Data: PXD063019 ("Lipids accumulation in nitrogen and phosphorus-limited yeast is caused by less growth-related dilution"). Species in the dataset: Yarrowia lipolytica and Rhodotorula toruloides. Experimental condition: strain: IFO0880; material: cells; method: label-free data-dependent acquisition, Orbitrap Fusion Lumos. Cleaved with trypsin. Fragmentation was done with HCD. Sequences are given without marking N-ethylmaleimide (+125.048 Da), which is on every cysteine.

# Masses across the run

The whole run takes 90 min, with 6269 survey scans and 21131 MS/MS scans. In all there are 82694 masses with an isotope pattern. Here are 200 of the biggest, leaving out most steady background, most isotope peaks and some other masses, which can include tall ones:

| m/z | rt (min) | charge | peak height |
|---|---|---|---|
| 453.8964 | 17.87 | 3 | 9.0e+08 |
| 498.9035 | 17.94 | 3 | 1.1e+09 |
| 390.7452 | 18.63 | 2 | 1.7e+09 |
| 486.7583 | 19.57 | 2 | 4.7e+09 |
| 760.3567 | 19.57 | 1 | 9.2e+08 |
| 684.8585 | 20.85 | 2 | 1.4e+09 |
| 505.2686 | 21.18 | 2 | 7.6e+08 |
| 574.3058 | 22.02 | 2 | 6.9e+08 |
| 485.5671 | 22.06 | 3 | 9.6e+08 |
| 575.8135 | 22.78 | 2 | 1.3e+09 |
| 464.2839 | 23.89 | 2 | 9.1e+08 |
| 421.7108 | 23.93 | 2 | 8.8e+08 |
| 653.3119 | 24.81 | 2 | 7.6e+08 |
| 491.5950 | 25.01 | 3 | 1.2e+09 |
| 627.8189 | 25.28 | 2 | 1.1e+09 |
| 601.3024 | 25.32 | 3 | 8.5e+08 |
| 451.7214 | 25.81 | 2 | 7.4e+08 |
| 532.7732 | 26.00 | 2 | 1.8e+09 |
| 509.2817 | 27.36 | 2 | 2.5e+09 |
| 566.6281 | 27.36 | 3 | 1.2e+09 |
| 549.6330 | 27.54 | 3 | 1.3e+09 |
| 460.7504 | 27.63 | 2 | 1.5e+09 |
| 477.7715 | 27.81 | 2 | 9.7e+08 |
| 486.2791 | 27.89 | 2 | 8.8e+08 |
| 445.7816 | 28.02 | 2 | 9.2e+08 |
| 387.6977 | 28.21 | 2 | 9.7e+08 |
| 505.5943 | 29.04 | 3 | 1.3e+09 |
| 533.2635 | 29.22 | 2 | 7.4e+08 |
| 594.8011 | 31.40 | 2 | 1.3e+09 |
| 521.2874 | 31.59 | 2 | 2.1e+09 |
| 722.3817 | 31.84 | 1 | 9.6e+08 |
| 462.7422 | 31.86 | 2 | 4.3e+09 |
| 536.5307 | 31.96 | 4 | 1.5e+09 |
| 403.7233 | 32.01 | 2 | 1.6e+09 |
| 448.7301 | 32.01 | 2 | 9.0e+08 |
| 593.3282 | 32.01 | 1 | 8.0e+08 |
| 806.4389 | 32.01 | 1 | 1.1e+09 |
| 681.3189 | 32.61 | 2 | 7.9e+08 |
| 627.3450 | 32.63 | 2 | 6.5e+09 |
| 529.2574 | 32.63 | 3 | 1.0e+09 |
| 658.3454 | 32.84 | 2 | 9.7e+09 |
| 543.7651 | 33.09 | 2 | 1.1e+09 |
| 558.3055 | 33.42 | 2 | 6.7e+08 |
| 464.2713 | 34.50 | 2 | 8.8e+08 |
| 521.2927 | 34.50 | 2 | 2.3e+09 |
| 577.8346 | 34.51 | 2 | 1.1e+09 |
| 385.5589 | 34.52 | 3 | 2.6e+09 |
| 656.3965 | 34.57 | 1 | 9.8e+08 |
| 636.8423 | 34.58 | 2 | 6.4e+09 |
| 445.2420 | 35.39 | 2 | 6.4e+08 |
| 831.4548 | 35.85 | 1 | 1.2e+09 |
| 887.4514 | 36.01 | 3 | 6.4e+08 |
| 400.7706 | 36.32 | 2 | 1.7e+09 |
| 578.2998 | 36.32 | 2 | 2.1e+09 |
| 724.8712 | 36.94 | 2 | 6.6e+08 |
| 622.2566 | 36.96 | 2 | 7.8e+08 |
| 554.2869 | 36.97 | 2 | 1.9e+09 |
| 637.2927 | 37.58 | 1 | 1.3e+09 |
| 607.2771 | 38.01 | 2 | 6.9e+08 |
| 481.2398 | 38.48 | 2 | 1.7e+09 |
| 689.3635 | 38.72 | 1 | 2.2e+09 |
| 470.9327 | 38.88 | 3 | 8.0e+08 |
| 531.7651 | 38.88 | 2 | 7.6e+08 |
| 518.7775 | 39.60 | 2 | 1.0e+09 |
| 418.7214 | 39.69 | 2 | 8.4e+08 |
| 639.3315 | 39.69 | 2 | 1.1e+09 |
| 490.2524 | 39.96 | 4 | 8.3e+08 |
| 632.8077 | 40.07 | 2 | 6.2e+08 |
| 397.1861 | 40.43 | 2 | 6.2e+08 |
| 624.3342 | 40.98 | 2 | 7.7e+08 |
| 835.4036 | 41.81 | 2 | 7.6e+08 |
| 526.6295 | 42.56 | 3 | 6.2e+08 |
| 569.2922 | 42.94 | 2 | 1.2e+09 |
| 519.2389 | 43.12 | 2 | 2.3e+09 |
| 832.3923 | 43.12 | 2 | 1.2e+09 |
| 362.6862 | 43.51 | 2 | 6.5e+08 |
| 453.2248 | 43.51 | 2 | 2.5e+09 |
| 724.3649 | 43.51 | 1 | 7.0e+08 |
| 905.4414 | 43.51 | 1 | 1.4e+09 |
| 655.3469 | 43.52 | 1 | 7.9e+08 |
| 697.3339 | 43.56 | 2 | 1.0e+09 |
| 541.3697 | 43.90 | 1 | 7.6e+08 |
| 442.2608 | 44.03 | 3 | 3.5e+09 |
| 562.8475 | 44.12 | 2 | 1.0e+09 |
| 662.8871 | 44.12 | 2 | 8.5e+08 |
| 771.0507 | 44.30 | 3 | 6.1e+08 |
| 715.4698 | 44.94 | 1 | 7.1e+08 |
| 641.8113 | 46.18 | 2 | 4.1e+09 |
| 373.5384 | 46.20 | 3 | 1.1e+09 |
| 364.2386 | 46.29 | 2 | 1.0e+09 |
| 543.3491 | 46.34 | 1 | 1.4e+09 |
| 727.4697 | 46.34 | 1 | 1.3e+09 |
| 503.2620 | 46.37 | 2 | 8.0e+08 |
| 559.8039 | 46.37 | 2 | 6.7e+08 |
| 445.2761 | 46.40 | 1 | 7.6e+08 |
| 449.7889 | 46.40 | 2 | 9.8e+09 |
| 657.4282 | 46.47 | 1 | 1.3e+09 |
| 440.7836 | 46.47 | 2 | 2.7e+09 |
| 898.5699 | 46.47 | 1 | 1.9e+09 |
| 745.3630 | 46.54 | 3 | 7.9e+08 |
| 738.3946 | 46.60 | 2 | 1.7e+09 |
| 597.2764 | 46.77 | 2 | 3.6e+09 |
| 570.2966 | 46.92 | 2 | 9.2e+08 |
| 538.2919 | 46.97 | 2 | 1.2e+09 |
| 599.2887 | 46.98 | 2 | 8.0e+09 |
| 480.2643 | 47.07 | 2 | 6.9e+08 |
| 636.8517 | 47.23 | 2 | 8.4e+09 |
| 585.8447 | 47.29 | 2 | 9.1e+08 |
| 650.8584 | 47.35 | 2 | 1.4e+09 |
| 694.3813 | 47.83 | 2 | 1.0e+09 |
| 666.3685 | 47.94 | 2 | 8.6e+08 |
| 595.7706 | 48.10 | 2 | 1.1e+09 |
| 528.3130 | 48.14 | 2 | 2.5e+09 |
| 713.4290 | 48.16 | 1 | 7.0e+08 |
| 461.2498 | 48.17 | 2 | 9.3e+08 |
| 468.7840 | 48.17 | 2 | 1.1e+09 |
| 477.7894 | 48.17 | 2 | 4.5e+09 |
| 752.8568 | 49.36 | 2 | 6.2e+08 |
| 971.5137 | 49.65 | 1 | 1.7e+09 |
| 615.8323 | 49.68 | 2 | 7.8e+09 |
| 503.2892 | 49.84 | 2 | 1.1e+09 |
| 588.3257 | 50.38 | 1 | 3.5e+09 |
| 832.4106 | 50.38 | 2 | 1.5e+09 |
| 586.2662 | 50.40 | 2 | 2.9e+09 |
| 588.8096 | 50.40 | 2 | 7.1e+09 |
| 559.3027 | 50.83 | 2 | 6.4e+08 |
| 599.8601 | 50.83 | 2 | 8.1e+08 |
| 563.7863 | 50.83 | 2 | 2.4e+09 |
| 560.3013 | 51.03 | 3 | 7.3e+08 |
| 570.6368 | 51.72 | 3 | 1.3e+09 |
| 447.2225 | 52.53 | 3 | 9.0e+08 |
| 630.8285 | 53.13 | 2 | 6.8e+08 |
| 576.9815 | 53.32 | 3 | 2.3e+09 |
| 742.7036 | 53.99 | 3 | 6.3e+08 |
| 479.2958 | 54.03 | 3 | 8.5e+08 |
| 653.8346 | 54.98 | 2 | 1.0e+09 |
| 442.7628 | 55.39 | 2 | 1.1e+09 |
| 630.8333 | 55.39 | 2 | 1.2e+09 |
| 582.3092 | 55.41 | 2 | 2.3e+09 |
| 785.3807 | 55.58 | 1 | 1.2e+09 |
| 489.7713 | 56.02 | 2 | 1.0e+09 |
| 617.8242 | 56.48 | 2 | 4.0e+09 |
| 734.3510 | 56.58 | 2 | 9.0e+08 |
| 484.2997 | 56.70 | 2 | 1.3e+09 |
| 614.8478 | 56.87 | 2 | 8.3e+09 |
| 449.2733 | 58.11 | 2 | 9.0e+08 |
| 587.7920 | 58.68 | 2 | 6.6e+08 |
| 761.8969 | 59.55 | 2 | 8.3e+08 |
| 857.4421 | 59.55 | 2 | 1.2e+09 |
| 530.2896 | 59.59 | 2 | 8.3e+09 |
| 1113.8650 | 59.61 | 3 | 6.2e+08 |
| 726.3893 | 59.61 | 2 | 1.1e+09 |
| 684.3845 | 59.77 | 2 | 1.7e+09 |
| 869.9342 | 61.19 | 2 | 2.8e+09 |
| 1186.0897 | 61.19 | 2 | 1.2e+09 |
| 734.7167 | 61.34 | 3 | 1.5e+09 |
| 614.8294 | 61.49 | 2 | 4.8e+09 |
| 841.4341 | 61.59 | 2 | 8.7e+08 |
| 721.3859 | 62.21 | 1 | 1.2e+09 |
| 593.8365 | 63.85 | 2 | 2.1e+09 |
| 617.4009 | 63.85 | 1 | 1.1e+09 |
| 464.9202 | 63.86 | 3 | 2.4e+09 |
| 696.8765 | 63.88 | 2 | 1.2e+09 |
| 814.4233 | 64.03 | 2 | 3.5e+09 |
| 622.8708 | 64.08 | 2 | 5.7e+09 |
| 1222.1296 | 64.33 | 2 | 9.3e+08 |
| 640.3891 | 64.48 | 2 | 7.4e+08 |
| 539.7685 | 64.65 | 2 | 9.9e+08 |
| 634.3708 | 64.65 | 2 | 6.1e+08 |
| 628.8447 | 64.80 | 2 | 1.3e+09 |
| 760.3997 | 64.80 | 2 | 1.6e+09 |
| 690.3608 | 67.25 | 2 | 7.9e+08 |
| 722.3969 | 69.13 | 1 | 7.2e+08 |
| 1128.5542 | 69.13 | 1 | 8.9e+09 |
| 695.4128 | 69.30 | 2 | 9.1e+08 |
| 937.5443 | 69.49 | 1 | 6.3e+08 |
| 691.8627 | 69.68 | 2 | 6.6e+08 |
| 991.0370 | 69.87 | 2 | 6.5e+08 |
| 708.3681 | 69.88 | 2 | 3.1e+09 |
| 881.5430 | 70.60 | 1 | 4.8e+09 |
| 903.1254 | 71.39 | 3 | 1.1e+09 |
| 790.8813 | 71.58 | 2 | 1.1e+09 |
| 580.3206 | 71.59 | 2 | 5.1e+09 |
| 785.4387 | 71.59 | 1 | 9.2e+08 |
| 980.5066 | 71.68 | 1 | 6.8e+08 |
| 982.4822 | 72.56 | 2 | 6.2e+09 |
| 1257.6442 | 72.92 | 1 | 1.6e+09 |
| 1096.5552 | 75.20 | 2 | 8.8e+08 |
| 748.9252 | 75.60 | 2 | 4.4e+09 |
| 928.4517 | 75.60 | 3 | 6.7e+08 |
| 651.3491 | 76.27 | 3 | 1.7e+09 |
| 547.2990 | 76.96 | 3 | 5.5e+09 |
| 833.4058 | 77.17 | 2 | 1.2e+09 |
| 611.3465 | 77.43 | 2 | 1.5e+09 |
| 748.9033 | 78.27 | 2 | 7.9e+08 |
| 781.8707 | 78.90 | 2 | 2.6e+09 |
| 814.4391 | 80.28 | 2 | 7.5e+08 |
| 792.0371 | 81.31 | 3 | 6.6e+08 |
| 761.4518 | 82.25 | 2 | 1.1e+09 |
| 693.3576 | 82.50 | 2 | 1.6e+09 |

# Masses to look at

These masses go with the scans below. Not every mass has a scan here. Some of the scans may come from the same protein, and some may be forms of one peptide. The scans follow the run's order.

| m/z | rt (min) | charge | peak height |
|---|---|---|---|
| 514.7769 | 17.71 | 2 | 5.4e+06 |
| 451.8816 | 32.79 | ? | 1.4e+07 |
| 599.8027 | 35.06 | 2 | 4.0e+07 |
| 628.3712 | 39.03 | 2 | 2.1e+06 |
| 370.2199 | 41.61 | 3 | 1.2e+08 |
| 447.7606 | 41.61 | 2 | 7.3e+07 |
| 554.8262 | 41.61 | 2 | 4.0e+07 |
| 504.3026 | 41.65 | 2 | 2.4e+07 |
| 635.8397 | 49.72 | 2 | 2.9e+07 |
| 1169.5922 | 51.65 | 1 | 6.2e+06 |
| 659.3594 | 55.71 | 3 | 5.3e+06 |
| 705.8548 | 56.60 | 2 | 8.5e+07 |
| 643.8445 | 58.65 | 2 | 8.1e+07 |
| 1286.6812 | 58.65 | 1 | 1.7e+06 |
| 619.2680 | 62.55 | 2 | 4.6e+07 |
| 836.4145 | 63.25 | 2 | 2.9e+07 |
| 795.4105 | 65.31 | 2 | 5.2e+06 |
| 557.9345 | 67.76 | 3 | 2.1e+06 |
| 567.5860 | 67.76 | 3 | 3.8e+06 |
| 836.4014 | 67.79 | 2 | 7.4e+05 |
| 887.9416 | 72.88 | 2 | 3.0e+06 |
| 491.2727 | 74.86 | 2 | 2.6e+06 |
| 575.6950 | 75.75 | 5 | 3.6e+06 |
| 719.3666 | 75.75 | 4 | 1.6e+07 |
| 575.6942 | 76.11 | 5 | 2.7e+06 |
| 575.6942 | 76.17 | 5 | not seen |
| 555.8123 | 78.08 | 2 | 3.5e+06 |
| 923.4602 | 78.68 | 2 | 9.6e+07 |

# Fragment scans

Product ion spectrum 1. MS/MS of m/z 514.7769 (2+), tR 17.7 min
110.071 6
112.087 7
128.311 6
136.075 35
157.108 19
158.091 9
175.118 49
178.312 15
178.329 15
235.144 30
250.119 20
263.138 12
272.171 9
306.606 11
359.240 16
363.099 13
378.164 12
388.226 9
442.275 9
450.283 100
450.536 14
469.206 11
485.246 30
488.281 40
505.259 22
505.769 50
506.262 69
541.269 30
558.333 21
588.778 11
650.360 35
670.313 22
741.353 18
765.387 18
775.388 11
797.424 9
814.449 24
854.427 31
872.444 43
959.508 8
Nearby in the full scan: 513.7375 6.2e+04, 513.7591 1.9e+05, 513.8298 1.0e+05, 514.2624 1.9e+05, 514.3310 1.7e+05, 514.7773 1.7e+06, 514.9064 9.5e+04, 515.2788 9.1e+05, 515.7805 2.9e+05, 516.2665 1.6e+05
Proposed sequence: RPTADEALR - confident, 99%
Protein: BY PROTMAP: gi|472585391|gb|EMS22945.1| cyclin-dependent protein kinase [Rhodosporidium toruloides NP11] gi|647399498|emb|CDR44325.1| RHTO0S09e02630g1_1 [Rhodosporidium toruloides] (FGENESH: predicted gene_11.236, A0A0K3CJM9)
Annotated peaks: 112.087 Imm-R-NH3, 157.108 y1-H2O, 158.091 y1-NH3, 175.118 y1, 359.240 y3, 488.281 y4, 505.769 p-H2O++, 506.262 p-NH3++, 541.269 b5, 670.313 b6, 741.353 b7, 775.388 y7, 854.427 b8, 872.444 y8

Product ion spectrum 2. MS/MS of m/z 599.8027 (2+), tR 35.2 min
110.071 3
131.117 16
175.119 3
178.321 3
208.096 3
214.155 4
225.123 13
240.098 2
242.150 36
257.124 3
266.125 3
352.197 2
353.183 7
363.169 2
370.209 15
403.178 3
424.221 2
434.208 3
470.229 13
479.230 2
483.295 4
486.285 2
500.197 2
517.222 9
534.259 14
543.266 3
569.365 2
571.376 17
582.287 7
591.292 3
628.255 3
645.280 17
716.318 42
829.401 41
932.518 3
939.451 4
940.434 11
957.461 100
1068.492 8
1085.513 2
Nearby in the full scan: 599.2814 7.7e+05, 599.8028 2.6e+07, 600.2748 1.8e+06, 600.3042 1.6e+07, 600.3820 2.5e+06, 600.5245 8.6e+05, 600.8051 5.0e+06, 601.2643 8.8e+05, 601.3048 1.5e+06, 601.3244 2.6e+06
Proposed sequence: LQQLAQNCR - confident, 99%
Protein: Alpha-aminoadipate reductase (FGENESH: predicted gene_10.165, A0A0K3CL97)
Annotated peaks: 175.119 y1, 214.155 a2, 225.123 b2-NH3, 242.150 b2, 257.124 internal QQ, 352.197 b3-H2O, 353.183 b3-NH3, 370.209 b3, 403.178 y2, 479.230 y7++, 483.295 b4, 500.197 y3-NH3, 517.222 y3, 543.266 y8++, 591.292 p-NH3++, 628.255 y4-NH3, 645.280 y4, 716.318 y5, 829.401 y6, 940.434 y7-NH3, 957.461 y7, 1068.492 y8-NH3, 1085.513 y8

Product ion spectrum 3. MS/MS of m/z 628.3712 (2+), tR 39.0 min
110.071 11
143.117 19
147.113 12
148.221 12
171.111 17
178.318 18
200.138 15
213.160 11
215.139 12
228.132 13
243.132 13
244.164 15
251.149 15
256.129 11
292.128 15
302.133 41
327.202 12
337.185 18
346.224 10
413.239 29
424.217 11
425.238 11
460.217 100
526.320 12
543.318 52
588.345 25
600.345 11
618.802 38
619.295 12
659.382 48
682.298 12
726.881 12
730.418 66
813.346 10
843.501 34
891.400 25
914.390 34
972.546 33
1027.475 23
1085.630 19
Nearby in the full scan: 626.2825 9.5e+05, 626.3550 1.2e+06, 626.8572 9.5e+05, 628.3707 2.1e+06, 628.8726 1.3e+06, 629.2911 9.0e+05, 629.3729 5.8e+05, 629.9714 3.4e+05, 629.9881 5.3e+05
Proposed sequence: AVIELAATSRPK - confident, 99%
Protein: Alpha-aminoadipate reductase (FGENESH: predicted gene_10.165, A0A0K3CL97)
Annotated peaks: 143.117 a2, 147.113 y1, 171.111 b2, 213.160 internal VI, 215.139 internal IE-CO, 243.132 internal IE, 244.164 y2, 413.239 b4, 526.320 b5, 543.318 y10++, 588.345 y5, 659.382 y6, 730.418 y7, 843.501 y8, 972.546 y9, 1085.630 y10

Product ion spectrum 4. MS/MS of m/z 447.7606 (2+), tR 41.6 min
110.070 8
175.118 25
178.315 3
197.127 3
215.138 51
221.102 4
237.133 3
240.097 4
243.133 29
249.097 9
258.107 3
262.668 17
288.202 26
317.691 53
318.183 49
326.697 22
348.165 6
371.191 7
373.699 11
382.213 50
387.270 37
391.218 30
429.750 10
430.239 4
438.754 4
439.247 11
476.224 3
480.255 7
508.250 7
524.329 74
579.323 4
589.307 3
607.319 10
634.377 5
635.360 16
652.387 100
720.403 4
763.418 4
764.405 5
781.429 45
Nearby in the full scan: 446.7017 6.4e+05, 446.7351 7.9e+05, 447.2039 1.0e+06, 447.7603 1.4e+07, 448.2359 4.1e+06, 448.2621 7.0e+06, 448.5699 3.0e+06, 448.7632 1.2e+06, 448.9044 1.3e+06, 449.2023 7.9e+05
Proposed sequence: LEQHVLR - confident, 99%
Protein: Alpha-aminoadipate reductase (FGENESH: predicted gene_10.165, A0A0K3CL97)
Annotated peaks: 110.070 Imm-H, 175.118 y1, 215.138 a2, 237.133 internal HV, 240.097 internal EQ-H2O, 243.133 b2, 258.107 internal EQ, 262.668 y4++, 288.202 y2, 318.183 y5-NH3++, 326.697 y5++, 371.191 b3, 382.213 y6-H2O++, 387.270 y3, 391.218 y6++, 438.754 p-H2O++, 439.247 p-NH3++, 480.255 a4, 508.250 b4, 524.329 y4, 579.323 a5, 589.307 b5-H2O, 607.319 b5, 635.360 y5-NH3, 652.387 y5, 720.403 b6, 763.418 y6-H2O, 764.405 y6-NH3, 781.429 y6

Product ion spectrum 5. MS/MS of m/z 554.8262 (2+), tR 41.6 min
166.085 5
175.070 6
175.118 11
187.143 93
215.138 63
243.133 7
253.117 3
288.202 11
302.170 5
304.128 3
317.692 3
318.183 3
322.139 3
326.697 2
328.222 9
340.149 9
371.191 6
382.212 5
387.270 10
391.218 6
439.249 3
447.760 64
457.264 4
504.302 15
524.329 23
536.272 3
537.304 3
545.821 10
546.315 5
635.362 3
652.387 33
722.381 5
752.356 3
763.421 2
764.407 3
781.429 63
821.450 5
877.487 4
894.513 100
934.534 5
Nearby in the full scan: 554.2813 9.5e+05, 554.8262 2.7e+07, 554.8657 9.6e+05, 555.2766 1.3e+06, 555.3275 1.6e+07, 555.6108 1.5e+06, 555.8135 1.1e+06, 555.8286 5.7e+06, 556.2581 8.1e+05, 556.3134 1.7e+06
Compared with scan 4, this peptide measures about 214.13 Da heavier. The two peak together, so the shorter may have broken off the longer in the ion source. The peaks in common include scan 4's y1, y2, y3, y4, y5, y5++, y6 and y6++. Moved by the same mass: scan 4's b2 to 457.264 (b4 here), b4 to 722.381 (b6 here), b5 to 821.450 (b7 here), b6 to 934.534 (b8 here).
Proposed sequence: TLLEQHVLR - confident, 99%
Protein: Alpha-aminoadipate reductase (FGENESH: predicted gene_10.165, A0A0K3CL97)
Annotated peaks: 175.118 y1, 187.143 a2, 215.138 b2, 243.133 internal LE, 288.202 y2, 318.183 y5-NH3++, 326.697 y5++, 328.222 b3, 371.191 internal LEQ, 382.212 y6-H2O++, 387.270 y3, 391.218 y6++, 439.249 b4-H2O, 447.760 y7++, 457.264 b4, 504.302 y8++, 524.329 y4, 545.821 p-H2O++, 546.315 p-NH3++, 635.362 y5-NH3, 652.387 y5, 722.381 b6, 763.421 y6-H2O, 764.407 y6-NH3, 781.429 y6, 821.450 b7, 877.487 y7-NH3, 894.513 y7, 934.534 b8

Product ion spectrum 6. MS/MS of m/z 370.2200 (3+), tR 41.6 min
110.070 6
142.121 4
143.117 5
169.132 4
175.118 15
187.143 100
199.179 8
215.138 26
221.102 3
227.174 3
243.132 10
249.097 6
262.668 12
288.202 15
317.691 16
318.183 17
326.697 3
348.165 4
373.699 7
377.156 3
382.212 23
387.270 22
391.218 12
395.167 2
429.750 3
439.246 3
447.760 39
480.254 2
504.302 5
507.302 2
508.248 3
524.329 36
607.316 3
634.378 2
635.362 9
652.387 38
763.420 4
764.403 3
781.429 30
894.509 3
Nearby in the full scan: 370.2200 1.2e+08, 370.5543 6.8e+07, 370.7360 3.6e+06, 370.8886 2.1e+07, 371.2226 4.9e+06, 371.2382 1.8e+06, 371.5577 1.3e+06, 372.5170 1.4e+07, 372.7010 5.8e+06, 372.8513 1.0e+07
Same neutral mass as scan 5, at another charge and at about the same time. Shared peaks include that scan's y4, y5, y5++, y6, y6++, y7, y7++ and y8++.
Proposed sequence: TLLEQHVLR - confident, 99%
Protein: Alpha-aminoadipate reductase (FGENESH: predicted gene_10.165, A0A0K3CL97)
Annotated peaks: 110.070 Imm-H, 175.118 y1, 187.143 a2, 199.179 internal LL-CO, 215.138 b2, 227.174 internal LL, 243.132 internal LE, 262.668 y4++, 288.202 y2, 318.183 y5-NH3++, 326.697 y5++, 377.156 internal EQH-H2O, 382.212 y6-H2O++, 387.270 y3, 391.218 y6++, 395.167 internal EQH, 439.246 y7-NH3++, 447.760 y7++, 504.302 y8++, 507.302 y4-NH3, 508.248 internal LEQH, 524.329 y4, 635.362 y5-NH3, 652.387 y5, 763.420 y6-H2O, 764.403 y6-NH3, 781.429 y6, 894.509 y7

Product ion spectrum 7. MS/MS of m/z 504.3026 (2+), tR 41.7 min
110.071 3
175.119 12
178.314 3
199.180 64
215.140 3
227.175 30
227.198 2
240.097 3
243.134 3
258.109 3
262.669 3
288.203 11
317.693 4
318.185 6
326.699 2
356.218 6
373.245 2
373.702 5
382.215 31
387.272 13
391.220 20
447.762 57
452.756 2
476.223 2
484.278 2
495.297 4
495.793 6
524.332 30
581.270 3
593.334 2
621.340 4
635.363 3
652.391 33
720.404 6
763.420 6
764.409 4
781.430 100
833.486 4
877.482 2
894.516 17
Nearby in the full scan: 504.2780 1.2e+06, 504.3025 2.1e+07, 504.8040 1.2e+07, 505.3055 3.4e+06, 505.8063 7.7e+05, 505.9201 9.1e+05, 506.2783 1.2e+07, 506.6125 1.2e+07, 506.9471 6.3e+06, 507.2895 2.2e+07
Relative to scan 5, the neutral mass is about 101.05 Da lighter. Shared peaks include that scan's y3, y4, y5, y5++, y6, y6++, y7 and y7++. Shifted by that mass: that scan's b3 to 227.175 (b2 here), b4 to 356.218 (b3 here), b6 to 621.340 (b5 here), b7 to 720.404 (b6 here), b8 to 833.486 (b7 here).
Proposed sequence: LLEQHVLR - confident, 99%
Protein: Alpha-aminoadipate reductase (FGENESH: predicted gene_10.165, A0A0K3CL97)
Annotated peaks: 110.071 Imm-H, 175.119 y1, 199.180 a2, 215.140 internal LE-CO, 227.175 b2, 240.097 internal EQ-H2O, 243.134 internal LE, 258.109 internal EQ, 262.669 y4++, 288.203 y2, 318.185 y5-NH3++, 326.699 y5++, 356.218 b3, 382.215 y6-H2O++, 387.272 y3, 391.220 y6++, 447.762 y7++, 484.278 b4, 495.297 p-H2O++, 495.793 p-NH3++, 524.332 y4, 621.340 b5, 635.363 y5-NH3, 652.391 y5, 720.404 b6, 763.420 y6-H2O, 764.409 y6-NH3, 781.430 y6, 833.486 b7, 877.482 y7-NH3, 894.516 y7

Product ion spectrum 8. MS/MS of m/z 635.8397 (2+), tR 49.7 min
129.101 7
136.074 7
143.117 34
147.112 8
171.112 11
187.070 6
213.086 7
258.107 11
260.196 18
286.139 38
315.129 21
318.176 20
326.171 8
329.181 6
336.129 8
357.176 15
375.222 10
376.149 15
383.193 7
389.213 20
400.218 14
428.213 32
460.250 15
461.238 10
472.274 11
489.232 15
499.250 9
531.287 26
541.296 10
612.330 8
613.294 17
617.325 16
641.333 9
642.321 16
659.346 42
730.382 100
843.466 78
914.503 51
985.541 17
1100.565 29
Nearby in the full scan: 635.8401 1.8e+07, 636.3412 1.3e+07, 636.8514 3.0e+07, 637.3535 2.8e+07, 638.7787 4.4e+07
Proposed sequence: GIDAALAQAAAGGGK - confident, 99%
Protein: Alpha-aminoadipate reductase (FGENESH: predicted gene_10.165, A0A0K3CL97)
Annotated peaks: 129.101 y1-H2O, 143.117 a2, 147.112 y1, 171.112 b2, 187.070 internal DA, 258.107 internal DAA, 286.139 b3, 318.176 y4, 329.181 a4, 357.176 b4, 389.213 y5, 400.218 a5, 428.213 b5, 460.250 y6, 531.287 y7, 541.296 b6, 612.330 b7, 642.321 y8-NH3, 659.346 y8, 730.382 y9, 843.466 y10, 914.503 y11, 985.541 y12, 1100.565 y13

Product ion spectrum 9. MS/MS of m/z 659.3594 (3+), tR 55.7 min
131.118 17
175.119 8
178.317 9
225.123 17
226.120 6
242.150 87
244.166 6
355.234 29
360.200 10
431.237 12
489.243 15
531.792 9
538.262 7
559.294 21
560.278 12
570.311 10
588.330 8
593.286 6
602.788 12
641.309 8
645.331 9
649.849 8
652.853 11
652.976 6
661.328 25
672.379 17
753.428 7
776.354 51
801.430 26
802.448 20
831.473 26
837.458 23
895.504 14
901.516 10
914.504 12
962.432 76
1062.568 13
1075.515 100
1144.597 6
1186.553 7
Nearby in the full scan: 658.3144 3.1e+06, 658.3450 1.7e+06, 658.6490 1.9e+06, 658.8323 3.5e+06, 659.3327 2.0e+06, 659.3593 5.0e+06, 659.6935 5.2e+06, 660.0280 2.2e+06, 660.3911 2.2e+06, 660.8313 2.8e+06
Proposed sequence: GEQGVRPLPQLELQAGGAR - confident, 99%
Protein: Alpha-aminoadipate reductase (FGENESH: predicted gene_10.165, A0A0K3CL97)
Annotated peaks: 175.119 y1, 360.200 y4, 431.237 y5, 531.792 b10++, 559.294 y6, 570.311 y11++, 588.330 b11++, 652.853 b12++, 672.379 y7, 753.428 y14++, 831.473 y16++, 837.458 b8, 895.504 y17++, 914.504 y9, 1062.568 b10

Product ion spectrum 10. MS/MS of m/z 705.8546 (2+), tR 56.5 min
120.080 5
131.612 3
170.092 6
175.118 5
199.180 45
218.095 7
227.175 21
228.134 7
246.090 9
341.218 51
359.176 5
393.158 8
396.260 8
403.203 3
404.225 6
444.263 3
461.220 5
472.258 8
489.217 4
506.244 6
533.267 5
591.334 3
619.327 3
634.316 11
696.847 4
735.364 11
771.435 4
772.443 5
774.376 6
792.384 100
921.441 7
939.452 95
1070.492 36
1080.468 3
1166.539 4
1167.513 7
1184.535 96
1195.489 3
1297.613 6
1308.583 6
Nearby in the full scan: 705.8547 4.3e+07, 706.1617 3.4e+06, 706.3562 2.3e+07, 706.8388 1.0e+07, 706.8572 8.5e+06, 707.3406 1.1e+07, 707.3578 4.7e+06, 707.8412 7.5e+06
Proposed sequence: IINMFGTTETQR - confident, 99%
Protein: Alpha-aminoadipate reductase (FGENESH: predicted gene_10.165, A0A0K3CL97)
Annotated peaks: 120.080 Imm-F, 175.118 y1, 199.180 a2, 218.095 internal NM-CO, 227.175 b2, 228.134 internal IN, 246.090 internal NM, 341.218 b3, 359.176 y6-H2O++, 393.158 internal NMF, 404.225 y3, 444.263 a4, 461.220 y8-H2O++, 472.258 b4, 506.244 internal INMF, 533.267 y4, 591.334 a5, 619.327 b5, 634.316 y5, 696.847 p-H2O++, 735.364 y6, 774.376 y7-H2O, 792.384 y7, 921.441 y8-H2O, 939.452 y8, 1070.492 y9, 1167.513 y10-NH3, 1184.535 y10, 1297.613 y11

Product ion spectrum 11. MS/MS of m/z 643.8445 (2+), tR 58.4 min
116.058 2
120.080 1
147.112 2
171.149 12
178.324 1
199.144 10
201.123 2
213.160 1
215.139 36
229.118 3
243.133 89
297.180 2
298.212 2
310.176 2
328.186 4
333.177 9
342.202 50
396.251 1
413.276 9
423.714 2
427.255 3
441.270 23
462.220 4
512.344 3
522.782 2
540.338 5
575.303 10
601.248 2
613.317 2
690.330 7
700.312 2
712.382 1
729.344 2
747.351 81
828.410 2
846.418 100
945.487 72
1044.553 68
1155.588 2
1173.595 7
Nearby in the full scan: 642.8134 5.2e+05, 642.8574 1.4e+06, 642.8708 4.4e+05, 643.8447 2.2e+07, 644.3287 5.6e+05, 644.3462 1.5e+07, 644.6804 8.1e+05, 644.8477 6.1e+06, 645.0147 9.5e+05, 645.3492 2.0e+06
Proposed sequence: LEVVVGDLEGEK - confident, 99%
Protein: Alpha-aminoadipate reductase (FGENESH: predicted gene_10.165, A0A0K3CL97)
Annotated peaks: 147.112 y1, 171.149 internal VV-CO, 199.144 internal VV, 201.123 internal EV-CO, 215.139 a2, 229.118 internal EV, 243.133 b2, 298.212 internal VVV, 310.176 internal EVV-H2O, 328.186 internal EVV, 333.177 y3, 342.202 b3, 413.276 a4, 423.714 y8++, 427.255 internal EVVV, 441.270 b4, 462.220 y4, 512.344 a5, 522.782 y10++, 540.338 b5, 575.303 y5, 690.330 y6, 712.382 b7, 729.344 y7-H2O, 747.351 y7, 828.410 y8-H2O, 846.418 y8, 945.487 y9, 1044.553 y10, 1155.588 y11-H2O, 1173.595 y11

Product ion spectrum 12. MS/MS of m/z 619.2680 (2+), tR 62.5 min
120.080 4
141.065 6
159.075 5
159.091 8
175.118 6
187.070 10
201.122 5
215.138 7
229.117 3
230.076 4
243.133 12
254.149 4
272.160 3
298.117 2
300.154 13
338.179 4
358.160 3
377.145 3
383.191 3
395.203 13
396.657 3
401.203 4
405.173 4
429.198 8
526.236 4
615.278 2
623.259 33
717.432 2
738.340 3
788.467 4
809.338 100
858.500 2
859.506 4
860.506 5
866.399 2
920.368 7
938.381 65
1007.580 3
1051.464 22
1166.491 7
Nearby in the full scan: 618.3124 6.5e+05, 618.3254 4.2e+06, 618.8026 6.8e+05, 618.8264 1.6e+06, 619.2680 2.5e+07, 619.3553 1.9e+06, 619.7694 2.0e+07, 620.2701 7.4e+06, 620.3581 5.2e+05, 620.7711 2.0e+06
Proposed sequence: ADLEWCGYR - confident, 99%
Protein: Alpha-aminoadipate reductase (FGENESH: predicted gene_10.165, A0A0K3CL97)
Annotated peaks: 159.075 a2, 159.091 Imm-W, 175.118 y1, 187.070 b2, 201.122 internal DL-CO, 215.138 internal LE-CO, 229.117 internal DL, 243.133 internal LE, 272.160 a3, 300.154 b3, 338.179 y2, 358.160 internal DLE, 395.203 y3, 396.657 y5-NH3++, 401.203 a4, 405.173 y5++, 429.198 b4, 526.236 y7++, 615.278 b5, 623.259 y4, 809.338 y5, 920.368 y6-H2O, 938.381 y6, 1051.464 y7, 1166.491 y8

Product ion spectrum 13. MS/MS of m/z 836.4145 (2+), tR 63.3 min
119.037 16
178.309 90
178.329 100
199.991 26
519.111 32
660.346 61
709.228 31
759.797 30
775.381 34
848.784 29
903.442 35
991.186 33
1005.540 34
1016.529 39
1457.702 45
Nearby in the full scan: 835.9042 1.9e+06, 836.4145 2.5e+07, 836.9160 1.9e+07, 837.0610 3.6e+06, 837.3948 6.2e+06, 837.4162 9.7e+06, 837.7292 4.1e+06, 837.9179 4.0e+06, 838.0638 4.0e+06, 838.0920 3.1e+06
Proposed sequence: ITACAALQDPSTDLK - fairly confident, 90%
Protein: Alpha-aminoadipate reductase (FGENESH: predicted gene_10.165, A0A0K3CL97)
Annotated peaks: 660.346 y6, 775.381 y7, 903.442 y8, 1016.529 y9, 1457.702 y13

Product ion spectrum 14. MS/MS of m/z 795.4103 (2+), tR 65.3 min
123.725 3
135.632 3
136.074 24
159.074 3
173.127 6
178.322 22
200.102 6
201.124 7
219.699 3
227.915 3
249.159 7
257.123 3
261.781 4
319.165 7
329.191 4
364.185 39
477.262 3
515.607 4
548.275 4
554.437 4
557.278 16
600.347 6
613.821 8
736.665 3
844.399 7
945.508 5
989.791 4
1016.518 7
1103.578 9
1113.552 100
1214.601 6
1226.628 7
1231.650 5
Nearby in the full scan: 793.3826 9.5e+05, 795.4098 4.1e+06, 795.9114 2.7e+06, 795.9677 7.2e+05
Proposed sequence: SLYIPTAEDIGTPGR - confident, 99%
Protein: Alpha-aminoadipate reductase (FGENESH: predicted gene_10.165, A0A0K3CL97)
Annotated peaks: 136.074 Imm-Y, 159.074 internal GT, 173.127 a2, 201.124 b2, 329.191 y3, 364.185 b3, 477.262 b4, 548.275 y11-H2O++, 557.278 y11++, 600.347 y6, 613.821 y12++, 844.399 y8, 1016.518 y10, 1103.578 b10, 1113.552 y11, 1226.628 y12

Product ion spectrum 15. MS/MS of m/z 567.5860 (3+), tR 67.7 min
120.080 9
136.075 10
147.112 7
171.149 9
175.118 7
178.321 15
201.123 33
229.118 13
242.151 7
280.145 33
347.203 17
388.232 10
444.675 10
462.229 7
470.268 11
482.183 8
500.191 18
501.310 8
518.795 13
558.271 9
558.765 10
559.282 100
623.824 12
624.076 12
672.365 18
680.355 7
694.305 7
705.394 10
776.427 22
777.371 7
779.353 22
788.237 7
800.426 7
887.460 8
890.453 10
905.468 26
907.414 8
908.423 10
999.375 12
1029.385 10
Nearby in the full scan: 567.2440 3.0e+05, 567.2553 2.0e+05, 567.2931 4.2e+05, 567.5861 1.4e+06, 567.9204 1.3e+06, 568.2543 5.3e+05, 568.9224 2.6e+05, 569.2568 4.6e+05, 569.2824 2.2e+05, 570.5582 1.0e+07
Proposed sequence: SGGLAEGYLQLPDATR with an iron(III) ion in place of three protons (+52.911 Da) (unlocalised) - tentative, 40%
Protein: Alpha-aminoadipate reductase (FGENESH: predicted gene_10.165, A0A0K3CL97), if the peptide is right
Annotated peaks: 136.075 Imm-Y, 175.118 y1, 242.151 internal GLA, 280.145 y5++, 347.203 y3, 462.229 y4, 559.282 y5, 672.365 y6, 788.237 b8, 800.426 y7, 1029.385 b10

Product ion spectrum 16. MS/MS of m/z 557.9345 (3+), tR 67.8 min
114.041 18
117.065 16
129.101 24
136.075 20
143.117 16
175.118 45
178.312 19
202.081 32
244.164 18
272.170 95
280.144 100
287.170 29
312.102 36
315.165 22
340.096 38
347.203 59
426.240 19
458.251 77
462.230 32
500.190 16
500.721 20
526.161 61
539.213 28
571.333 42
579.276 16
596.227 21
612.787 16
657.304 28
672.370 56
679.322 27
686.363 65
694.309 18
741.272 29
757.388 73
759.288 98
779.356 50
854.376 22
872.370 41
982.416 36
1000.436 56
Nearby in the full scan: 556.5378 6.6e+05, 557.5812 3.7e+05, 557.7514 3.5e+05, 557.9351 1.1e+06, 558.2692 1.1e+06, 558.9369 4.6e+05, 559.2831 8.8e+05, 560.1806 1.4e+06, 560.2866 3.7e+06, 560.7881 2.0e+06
Proposed sequence: SGGLAEGYLQLPDATR with an aluminium ion in place of three protons (+23.958 Da); the site is not settled - fairly confident, 90%
Protein: Alpha-aminoadipate reductase (FGENESH: predicted gene_10.165, A0A0K3CL97)
Annotated peaks: 117.065 a2, 136.075 Imm-Y, 175.118 y1, 202.081 b3, 280.144 y5++, 287.170 a4, 315.165 b4, 347.203 y3, 462.230 y4, 539.213 b6, 596.227 b7, 672.370 y6, 679.322 y12++, 741.272 b8-H2O, 759.288 b8, 854.376 b9-H2O, 872.370 b9, 982.416 b10-H2O, 1000.436 b10

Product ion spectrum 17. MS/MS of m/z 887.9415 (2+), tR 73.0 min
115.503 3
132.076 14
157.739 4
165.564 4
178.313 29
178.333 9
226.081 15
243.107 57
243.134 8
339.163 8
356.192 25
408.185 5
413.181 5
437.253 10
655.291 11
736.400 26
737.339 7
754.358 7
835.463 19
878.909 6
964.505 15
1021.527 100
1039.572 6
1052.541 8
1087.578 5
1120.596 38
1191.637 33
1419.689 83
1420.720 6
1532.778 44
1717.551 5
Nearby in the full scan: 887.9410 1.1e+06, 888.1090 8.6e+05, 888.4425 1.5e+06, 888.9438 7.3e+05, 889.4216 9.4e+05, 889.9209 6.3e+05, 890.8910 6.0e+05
Proposed sequence: NQICAVGEVGEIYVR - confident, 99%
Protein: Alpha-aminoadipate reductase (FGENESH: predicted gene_10.165, A0A0K3CL97)
Annotated peaks: 226.081 b2-NH3, 243.107 b2, 243.134 internal EI, 339.163 b3-NH3, 356.192 b3, 437.253 y3, 655.291 b5, 736.400 y6, 737.339 b6-NH3, 754.358 b6, 835.463 y7, 964.505 y8, 1021.527 y9, 1120.596 y10, 1191.637 y11, 1419.689 y12, 1532.778 y13

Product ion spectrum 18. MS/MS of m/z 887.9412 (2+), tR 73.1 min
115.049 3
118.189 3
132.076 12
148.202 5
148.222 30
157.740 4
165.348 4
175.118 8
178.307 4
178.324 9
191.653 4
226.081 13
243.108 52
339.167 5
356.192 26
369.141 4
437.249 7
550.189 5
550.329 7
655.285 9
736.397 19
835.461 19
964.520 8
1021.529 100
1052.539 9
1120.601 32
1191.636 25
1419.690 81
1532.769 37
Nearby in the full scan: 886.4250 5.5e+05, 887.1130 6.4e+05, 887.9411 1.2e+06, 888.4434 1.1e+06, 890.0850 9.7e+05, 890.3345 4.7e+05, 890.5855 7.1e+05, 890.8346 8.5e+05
The same precursor as scan 17 and at about the same time. Recurring here: scan 17's y3, y6, y7, y9, y10, y11, y12 and y13.
Proposed sequence: NQICAVGEVGEIYVR - confident, 99%
Protein: Alpha-aminoadipate reductase (FGENESH: predicted gene_10.165, A0A0K3CL97)
Annotated peaks: 175.118 y1, 226.081 b2-NH3, 243.108 b2, 339.167 b3-NH3, 356.192 b3, 437.249 y3, 550.329 y4, 655.285 b5, 736.397 y6, 835.461 y7, 1021.529 y9, 1120.601 y10, 1191.636 y11, 1419.690 y12, 1532.769 y13

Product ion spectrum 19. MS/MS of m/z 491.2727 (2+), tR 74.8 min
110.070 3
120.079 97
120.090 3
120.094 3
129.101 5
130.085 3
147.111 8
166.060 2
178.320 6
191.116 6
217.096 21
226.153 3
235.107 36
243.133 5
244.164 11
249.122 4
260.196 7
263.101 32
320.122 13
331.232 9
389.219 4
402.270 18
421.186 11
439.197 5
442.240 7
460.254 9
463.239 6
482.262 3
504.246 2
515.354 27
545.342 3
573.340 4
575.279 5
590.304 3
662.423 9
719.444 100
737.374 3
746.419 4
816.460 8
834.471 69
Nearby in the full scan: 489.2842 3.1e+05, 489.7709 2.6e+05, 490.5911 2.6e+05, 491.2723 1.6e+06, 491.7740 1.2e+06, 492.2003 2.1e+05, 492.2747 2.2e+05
Proposed sequence: FN(deam)GFLAALK - confident, 99%
Protein: Alpha-aminoadipate reductase (FGENESH: predicted gene_10.165, A0A0K3CL97)
Annotated peaks: 120.079 Imm-F, 129.101 y1-H2O, 130.085 y1-NH3, 147.111 y1, 235.107 a2, 260.196 y2, 263.101 b2, 320.122 b3, 331.232 y3, 389.219 internal GFLA, 402.270 y4, 482.262 p-H2O++, 515.354 y5, 662.423 y6, 719.444 y7, 834.471 y8

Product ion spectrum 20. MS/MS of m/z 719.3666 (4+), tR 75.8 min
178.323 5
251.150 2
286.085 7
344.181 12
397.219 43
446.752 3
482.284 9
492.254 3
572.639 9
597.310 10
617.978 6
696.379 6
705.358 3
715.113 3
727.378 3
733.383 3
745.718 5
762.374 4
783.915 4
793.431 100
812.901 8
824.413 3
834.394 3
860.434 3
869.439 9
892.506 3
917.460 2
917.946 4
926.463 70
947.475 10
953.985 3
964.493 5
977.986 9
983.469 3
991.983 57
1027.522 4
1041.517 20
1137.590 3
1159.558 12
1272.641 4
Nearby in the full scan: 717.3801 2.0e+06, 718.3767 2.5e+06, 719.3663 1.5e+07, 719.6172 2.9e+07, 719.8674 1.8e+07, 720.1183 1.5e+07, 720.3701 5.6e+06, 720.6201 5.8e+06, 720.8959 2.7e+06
Proposed sequence: GCIQLGHIPDIHNTINMVPVDHVAR - confident, 99%
Protein: Alpha-aminoadipate reductase (FGENESH: predicted gene_10.165, A0A0K3CL97)
Annotated peaks: 251.150 internal HI, 286.085 b2, 397.219 y7++, 446.752 y8++, 482.284 y4, 572.639 y15+++, 597.310 y5, 617.978 b16+++, 696.379 y6, 705.358 b12++, 715.113 p-NH3++++, 733.383 y13++, 745.718 y20+++, 762.374 b13++, 793.431 y7, 812.901 b14++, 834.394 b7, 860.434 b15-H2O++, 869.439 b15++, 892.506 y8, 917.460 b16-H2O++, 917.946 b16-NH3++, 926.463 b16++, 947.475 b8, 964.493 y17++, 983.469 b17-NH3++, 991.983 b17++, 1041.517 b18++, 1137.590 y10, 1159.558 b10, 1272.641 b11

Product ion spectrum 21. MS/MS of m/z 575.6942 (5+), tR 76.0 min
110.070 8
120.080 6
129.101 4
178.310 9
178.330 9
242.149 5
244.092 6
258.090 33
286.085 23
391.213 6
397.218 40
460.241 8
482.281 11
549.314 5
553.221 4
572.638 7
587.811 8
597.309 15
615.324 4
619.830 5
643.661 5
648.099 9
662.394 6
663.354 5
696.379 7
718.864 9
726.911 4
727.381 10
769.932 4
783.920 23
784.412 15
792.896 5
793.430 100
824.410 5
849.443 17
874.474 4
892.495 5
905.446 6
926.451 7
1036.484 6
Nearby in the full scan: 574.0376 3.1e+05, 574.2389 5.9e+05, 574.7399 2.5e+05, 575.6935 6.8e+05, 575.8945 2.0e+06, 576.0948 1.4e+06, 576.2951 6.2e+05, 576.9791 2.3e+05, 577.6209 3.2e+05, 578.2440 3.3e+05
The same neutral mass as scan 20, in a different charge state and at about the same time. The peaks in common include scan 20's b16++, y4, y5, y6, y7, y7++, y8 and y15+++.
Proposed sequence: GCIQLGHIPDIHNTINMVPVDHVAR - fairly confident, 90%
Protein: Alpha-aminoadipate reductase (FGENESH: predicted gene_10.165, A0A0K3CL97)
Annotated peaks: 110.070 Imm-H, 242.149 internal IQ, 258.090 a2, 286.085 b2, 397.218 y7++, 482.281 y4, 572.638 y15+++, 597.309 y5, 696.379 y6, 792.896 y14-H2O++, 793.430 y7, 849.443 y15-H2O++, 892.495 y8, 926.451 b16++

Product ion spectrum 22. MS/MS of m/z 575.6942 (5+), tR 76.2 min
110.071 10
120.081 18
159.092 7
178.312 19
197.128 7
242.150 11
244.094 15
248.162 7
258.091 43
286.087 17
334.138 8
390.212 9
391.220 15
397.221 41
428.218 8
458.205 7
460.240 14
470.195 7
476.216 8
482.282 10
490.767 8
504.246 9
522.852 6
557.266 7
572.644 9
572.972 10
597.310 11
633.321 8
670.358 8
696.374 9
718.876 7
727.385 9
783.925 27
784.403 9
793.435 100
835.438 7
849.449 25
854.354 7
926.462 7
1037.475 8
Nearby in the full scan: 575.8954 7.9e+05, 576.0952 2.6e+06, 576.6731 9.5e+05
The same precursor as scan 21 and at about the same time. The peaks in common include scan 21's b2, b16++, y4, y5, y6, y7, y7++ and y15+++.
Proposed sequence: GCIQLGHIPDIHNTINMVPVDHVAR - fairly confident, 90%
Protein: Alpha-aminoadipate reductase (FGENESH: predicted gene_10.165, A0A0K3CL97)
Annotated peaks: 110.071 Imm-H, 197.128 internal VP, 242.150 internal IQ, 258.091 a2, 286.087 b2, 397.221 y7++, 482.282 y4, 572.644 y15+++, 597.310 y5, 696.374 y6, 793.435 y7, 849.449 y15-H2O++, 926.462 b16++

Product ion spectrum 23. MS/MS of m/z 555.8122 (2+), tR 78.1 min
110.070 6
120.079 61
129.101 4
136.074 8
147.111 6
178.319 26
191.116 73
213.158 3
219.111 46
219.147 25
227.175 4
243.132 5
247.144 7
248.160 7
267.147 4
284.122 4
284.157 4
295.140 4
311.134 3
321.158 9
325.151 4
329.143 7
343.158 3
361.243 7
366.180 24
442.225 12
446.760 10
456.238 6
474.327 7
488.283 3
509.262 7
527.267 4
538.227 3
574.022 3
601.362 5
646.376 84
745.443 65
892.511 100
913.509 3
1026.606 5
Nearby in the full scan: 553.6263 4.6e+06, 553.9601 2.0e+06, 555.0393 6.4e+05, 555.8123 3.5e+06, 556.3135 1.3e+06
Proposed sequence: AFFVGDILTK - confident, 99%
Protein: Alpha-aminoadipate reductase (FGENESH: predicted gene_10.165, A0A0K3CL97)
Annotated peaks: 120.079 Imm-F, 129.101 y1-H2O, 147.111 y1, 191.116 a2, 219.111 b2, 219.147 internal FV-CO, 227.175 internal IL, 247.144 internal FV, 248.160 y2, 361.243 y3, 366.180 b3, 446.760 y8++, 474.327 y4, 646.376 y6, 745.443 y7, 892.511 y8

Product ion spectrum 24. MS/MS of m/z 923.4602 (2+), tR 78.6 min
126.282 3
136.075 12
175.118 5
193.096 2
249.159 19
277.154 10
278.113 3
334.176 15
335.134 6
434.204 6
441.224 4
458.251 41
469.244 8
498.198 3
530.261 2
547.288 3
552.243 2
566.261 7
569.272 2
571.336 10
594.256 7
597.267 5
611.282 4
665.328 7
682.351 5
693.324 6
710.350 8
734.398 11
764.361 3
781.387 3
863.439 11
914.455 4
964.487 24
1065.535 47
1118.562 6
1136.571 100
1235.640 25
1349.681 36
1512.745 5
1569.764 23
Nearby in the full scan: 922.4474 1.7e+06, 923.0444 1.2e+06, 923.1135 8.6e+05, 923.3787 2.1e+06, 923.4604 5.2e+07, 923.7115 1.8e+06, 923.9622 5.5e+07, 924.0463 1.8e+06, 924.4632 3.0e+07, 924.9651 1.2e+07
Proposed sequence: LYGYNVATTEYLPWR - confident, 99%
Protein: Alpha-aminoadipate reductase (FGENESH: predicted gene_10.165, A0A0K3CL97)
Annotated peaks: 136.075 Imm-Y, 175.118 y1, 249.159 a2, 277.154 b2, 278.113 internal YN, 334.176 b3, 335.134 internal GYN, 434.204 internal GYNV, 441.224 y3-NH3, 458.251 y3, 498.198 internal YGYN, 571.336 y4, 594.256 b5-NH3, 611.282 b5, 682.351 a6, 693.324 b6-NH3, 710.350 b6, 734.398 y5, 764.361 b7-NH3, 781.387 b7, 863.439 y6, 914.455 p-H2O++, 964.487 y7, 1065.535 y8, 1118.562 y9-H2O, 1136.571 y9, 1235.640 y10, 1349.681 y11, 1512.745 y12, 1569.764 y13

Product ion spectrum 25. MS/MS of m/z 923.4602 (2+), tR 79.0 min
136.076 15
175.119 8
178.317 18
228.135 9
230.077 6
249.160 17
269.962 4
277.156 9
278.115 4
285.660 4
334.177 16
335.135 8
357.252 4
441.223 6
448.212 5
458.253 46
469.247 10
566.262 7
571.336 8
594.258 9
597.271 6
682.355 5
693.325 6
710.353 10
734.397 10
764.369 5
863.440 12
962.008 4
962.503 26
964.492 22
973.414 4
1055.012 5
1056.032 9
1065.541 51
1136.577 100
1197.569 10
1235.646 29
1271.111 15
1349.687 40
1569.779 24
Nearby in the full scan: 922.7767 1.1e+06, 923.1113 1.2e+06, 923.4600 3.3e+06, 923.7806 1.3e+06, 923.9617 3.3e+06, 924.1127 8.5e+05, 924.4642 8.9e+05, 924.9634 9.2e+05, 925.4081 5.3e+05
Same precursor as scan 24 and at about the same time. Recurring here: scan 24's y5, y6, y7, y8, y9, y10, y11 and y13.
Proposed sequence: LYGYNVATTEYLPWR - confident, 99%
Protein: Alpha-aminoadipate reductase (FGENESH: predicted gene_10.165, A0A0K3CL97)
Annotated peaks: 136.076 Imm-Y, 175.119 y1, 249.160 a2, 277.156 b2, 278.115 internal YN, 334.177 b3, 335.135 internal GYN, 441.223 y3-NH3, 458.253 y3, 571.336 y4, 594.258 b5-NH3, 682.355 a6, 693.325 b6-NH3, 710.353 b6, 734.397 y5, 764.369 b7-NH3, 863.440 y6, 964.492 y7, 1065.541 y8, 1136.577 y9, 1235.646 y10, 1349.687 y11, 1569.779 y13

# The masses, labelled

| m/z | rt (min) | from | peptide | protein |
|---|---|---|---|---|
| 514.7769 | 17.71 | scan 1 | RPTADEALR | BY PROTMAP: gi|472585391|gb|EMS22945.1| cyclin-dependent protein kinase [Rhodosporidium toruloides NP11] gi|647399498|emb|CDR44325.1| RHTO0S09e02630g1_1 [Rhodosporidium toruloides] (A0A0K3CJM9) |
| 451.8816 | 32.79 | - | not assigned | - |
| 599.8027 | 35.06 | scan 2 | LQQLAQNCR | Alpha-aminoadipate reductase (A0A0K3CL97) |
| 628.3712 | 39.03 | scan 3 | AVIELAATSRPK | Alpha-aminoadipate reductase (A0A0K3CL97) |
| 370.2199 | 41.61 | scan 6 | TLLEQHVLR | Alpha-aminoadipate reductase (A0A0K3CL97) |
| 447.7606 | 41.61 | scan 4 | LEQHVLR | Alpha-aminoadipate reductase (A0A0K3CL97) |
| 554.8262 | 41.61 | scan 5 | TLLEQHVLR | Alpha-aminoadipate reductase (A0A0K3CL97) |
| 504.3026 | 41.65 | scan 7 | LLEQHVLR | Alpha-aminoadipate reductase (A0A0K3CL97) |
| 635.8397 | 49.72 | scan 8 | GIDAALAQAAAGGGK | Alpha-aminoadipate reductase (A0A0K3CL97) |
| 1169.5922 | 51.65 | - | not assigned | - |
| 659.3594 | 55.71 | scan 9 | GEQGVRPLPQLELQAGGAR | Alpha-aminoadipate reductase (A0A0K3CL97) |
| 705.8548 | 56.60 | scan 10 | IINMFGTTETQR | Alpha-aminoadipate reductase (A0A0K3CL97) |
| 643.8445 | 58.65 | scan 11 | LEVVVGDLEGEK | Alpha-aminoadipate reductase (A0A0K3CL97) |
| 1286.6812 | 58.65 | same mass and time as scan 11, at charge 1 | LEVVVGDLEGEK | Alpha-aminoadipate reductase (A0A0K3CL97) |
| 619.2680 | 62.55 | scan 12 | ADLEWCGYR | Alpha-aminoadipate reductase (A0A0K3CL97) |
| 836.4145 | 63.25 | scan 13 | ITACAALQDPSTDLK | Alpha-aminoadipate reductase (A0A0K3CL97) |
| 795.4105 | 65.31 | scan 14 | SLYIPTAEDIGTPGR | Alpha-aminoadipate reductase (A0A0K3CL97) |
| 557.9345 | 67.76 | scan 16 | SGGLAEGYLQLPDATR and an aluminium ion in place of three protons (+23.958 Da), position not fixed by the fragments | Alpha-aminoadipate reductase (A0A0K3CL97) |
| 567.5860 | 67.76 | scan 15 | SGGLAEGYLQLPDATR with an iron(III) ion in place of three protons (+52.911 Da) (unlocalised) (only a guess) | Alpha-aminoadipate reductase (A0A0K3CL97), if the peptide is right |
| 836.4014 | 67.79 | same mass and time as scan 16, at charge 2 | SGGLAEGYLQLPDATR and an aluminium ion in place of three protons (+23.958 Da), position not fixed by the fragments | Alpha-aminoadipate reductase (A0A0K3CL97) |
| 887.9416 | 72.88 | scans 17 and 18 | NQICAVGEVGEIYVR | Alpha-aminoadipate reductase (A0A0K3CL97) |
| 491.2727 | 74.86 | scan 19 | FN(deam)GFLAALK | Alpha-aminoadipate reductase (A0A0K3CL97) |
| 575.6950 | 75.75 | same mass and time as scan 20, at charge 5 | GCIQLGHIPDIHNTINMVPVDHVAR | Alpha-aminoadipate reductase (A0A0K3CL97) |
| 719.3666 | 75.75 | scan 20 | GCIQLGHIPDIHNTINMVPVDHVAR | Alpha-aminoadipate reductase (A0A0K3CL97) |
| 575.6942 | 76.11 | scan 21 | GCIQLGHIPDIHNTINMVPVDHVAR | Alpha-aminoadipate reductase (A0A0K3CL97) |
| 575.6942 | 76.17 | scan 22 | GCIQLGHIPDIHNTINMVPVDHVAR | Alpha-aminoadipate reductase (A0A0K3CL97) |
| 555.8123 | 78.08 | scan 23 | AFFVGDILTK | Alpha-aminoadipate reductase (A0A0K3CL97) |
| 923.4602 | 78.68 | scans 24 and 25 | LYGYNVATTEYLPWR | Alpha-aminoadipate reductase (A0A0K3CL97) |

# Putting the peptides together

- Scans 2, 3, 4, 5, 6, 7, 8, 9, 10, 11, 12, 13, 14, 16, 17, 18, 19, 20, 21, 22, 23, 24 and 25: 18 peptides of Alpha-aminoadipate reductase (FGENESH: predicted gene_10.165, A0A0K3CL97). These scans cover residues 86-100, 329-337, 589-603, 640-649, 655-675, 719-749, 1158-1169, 1213-1224, 1322-1361, 1373-1405 and 1476-1494 of its 1504 residues. Scan 15 may belong here too.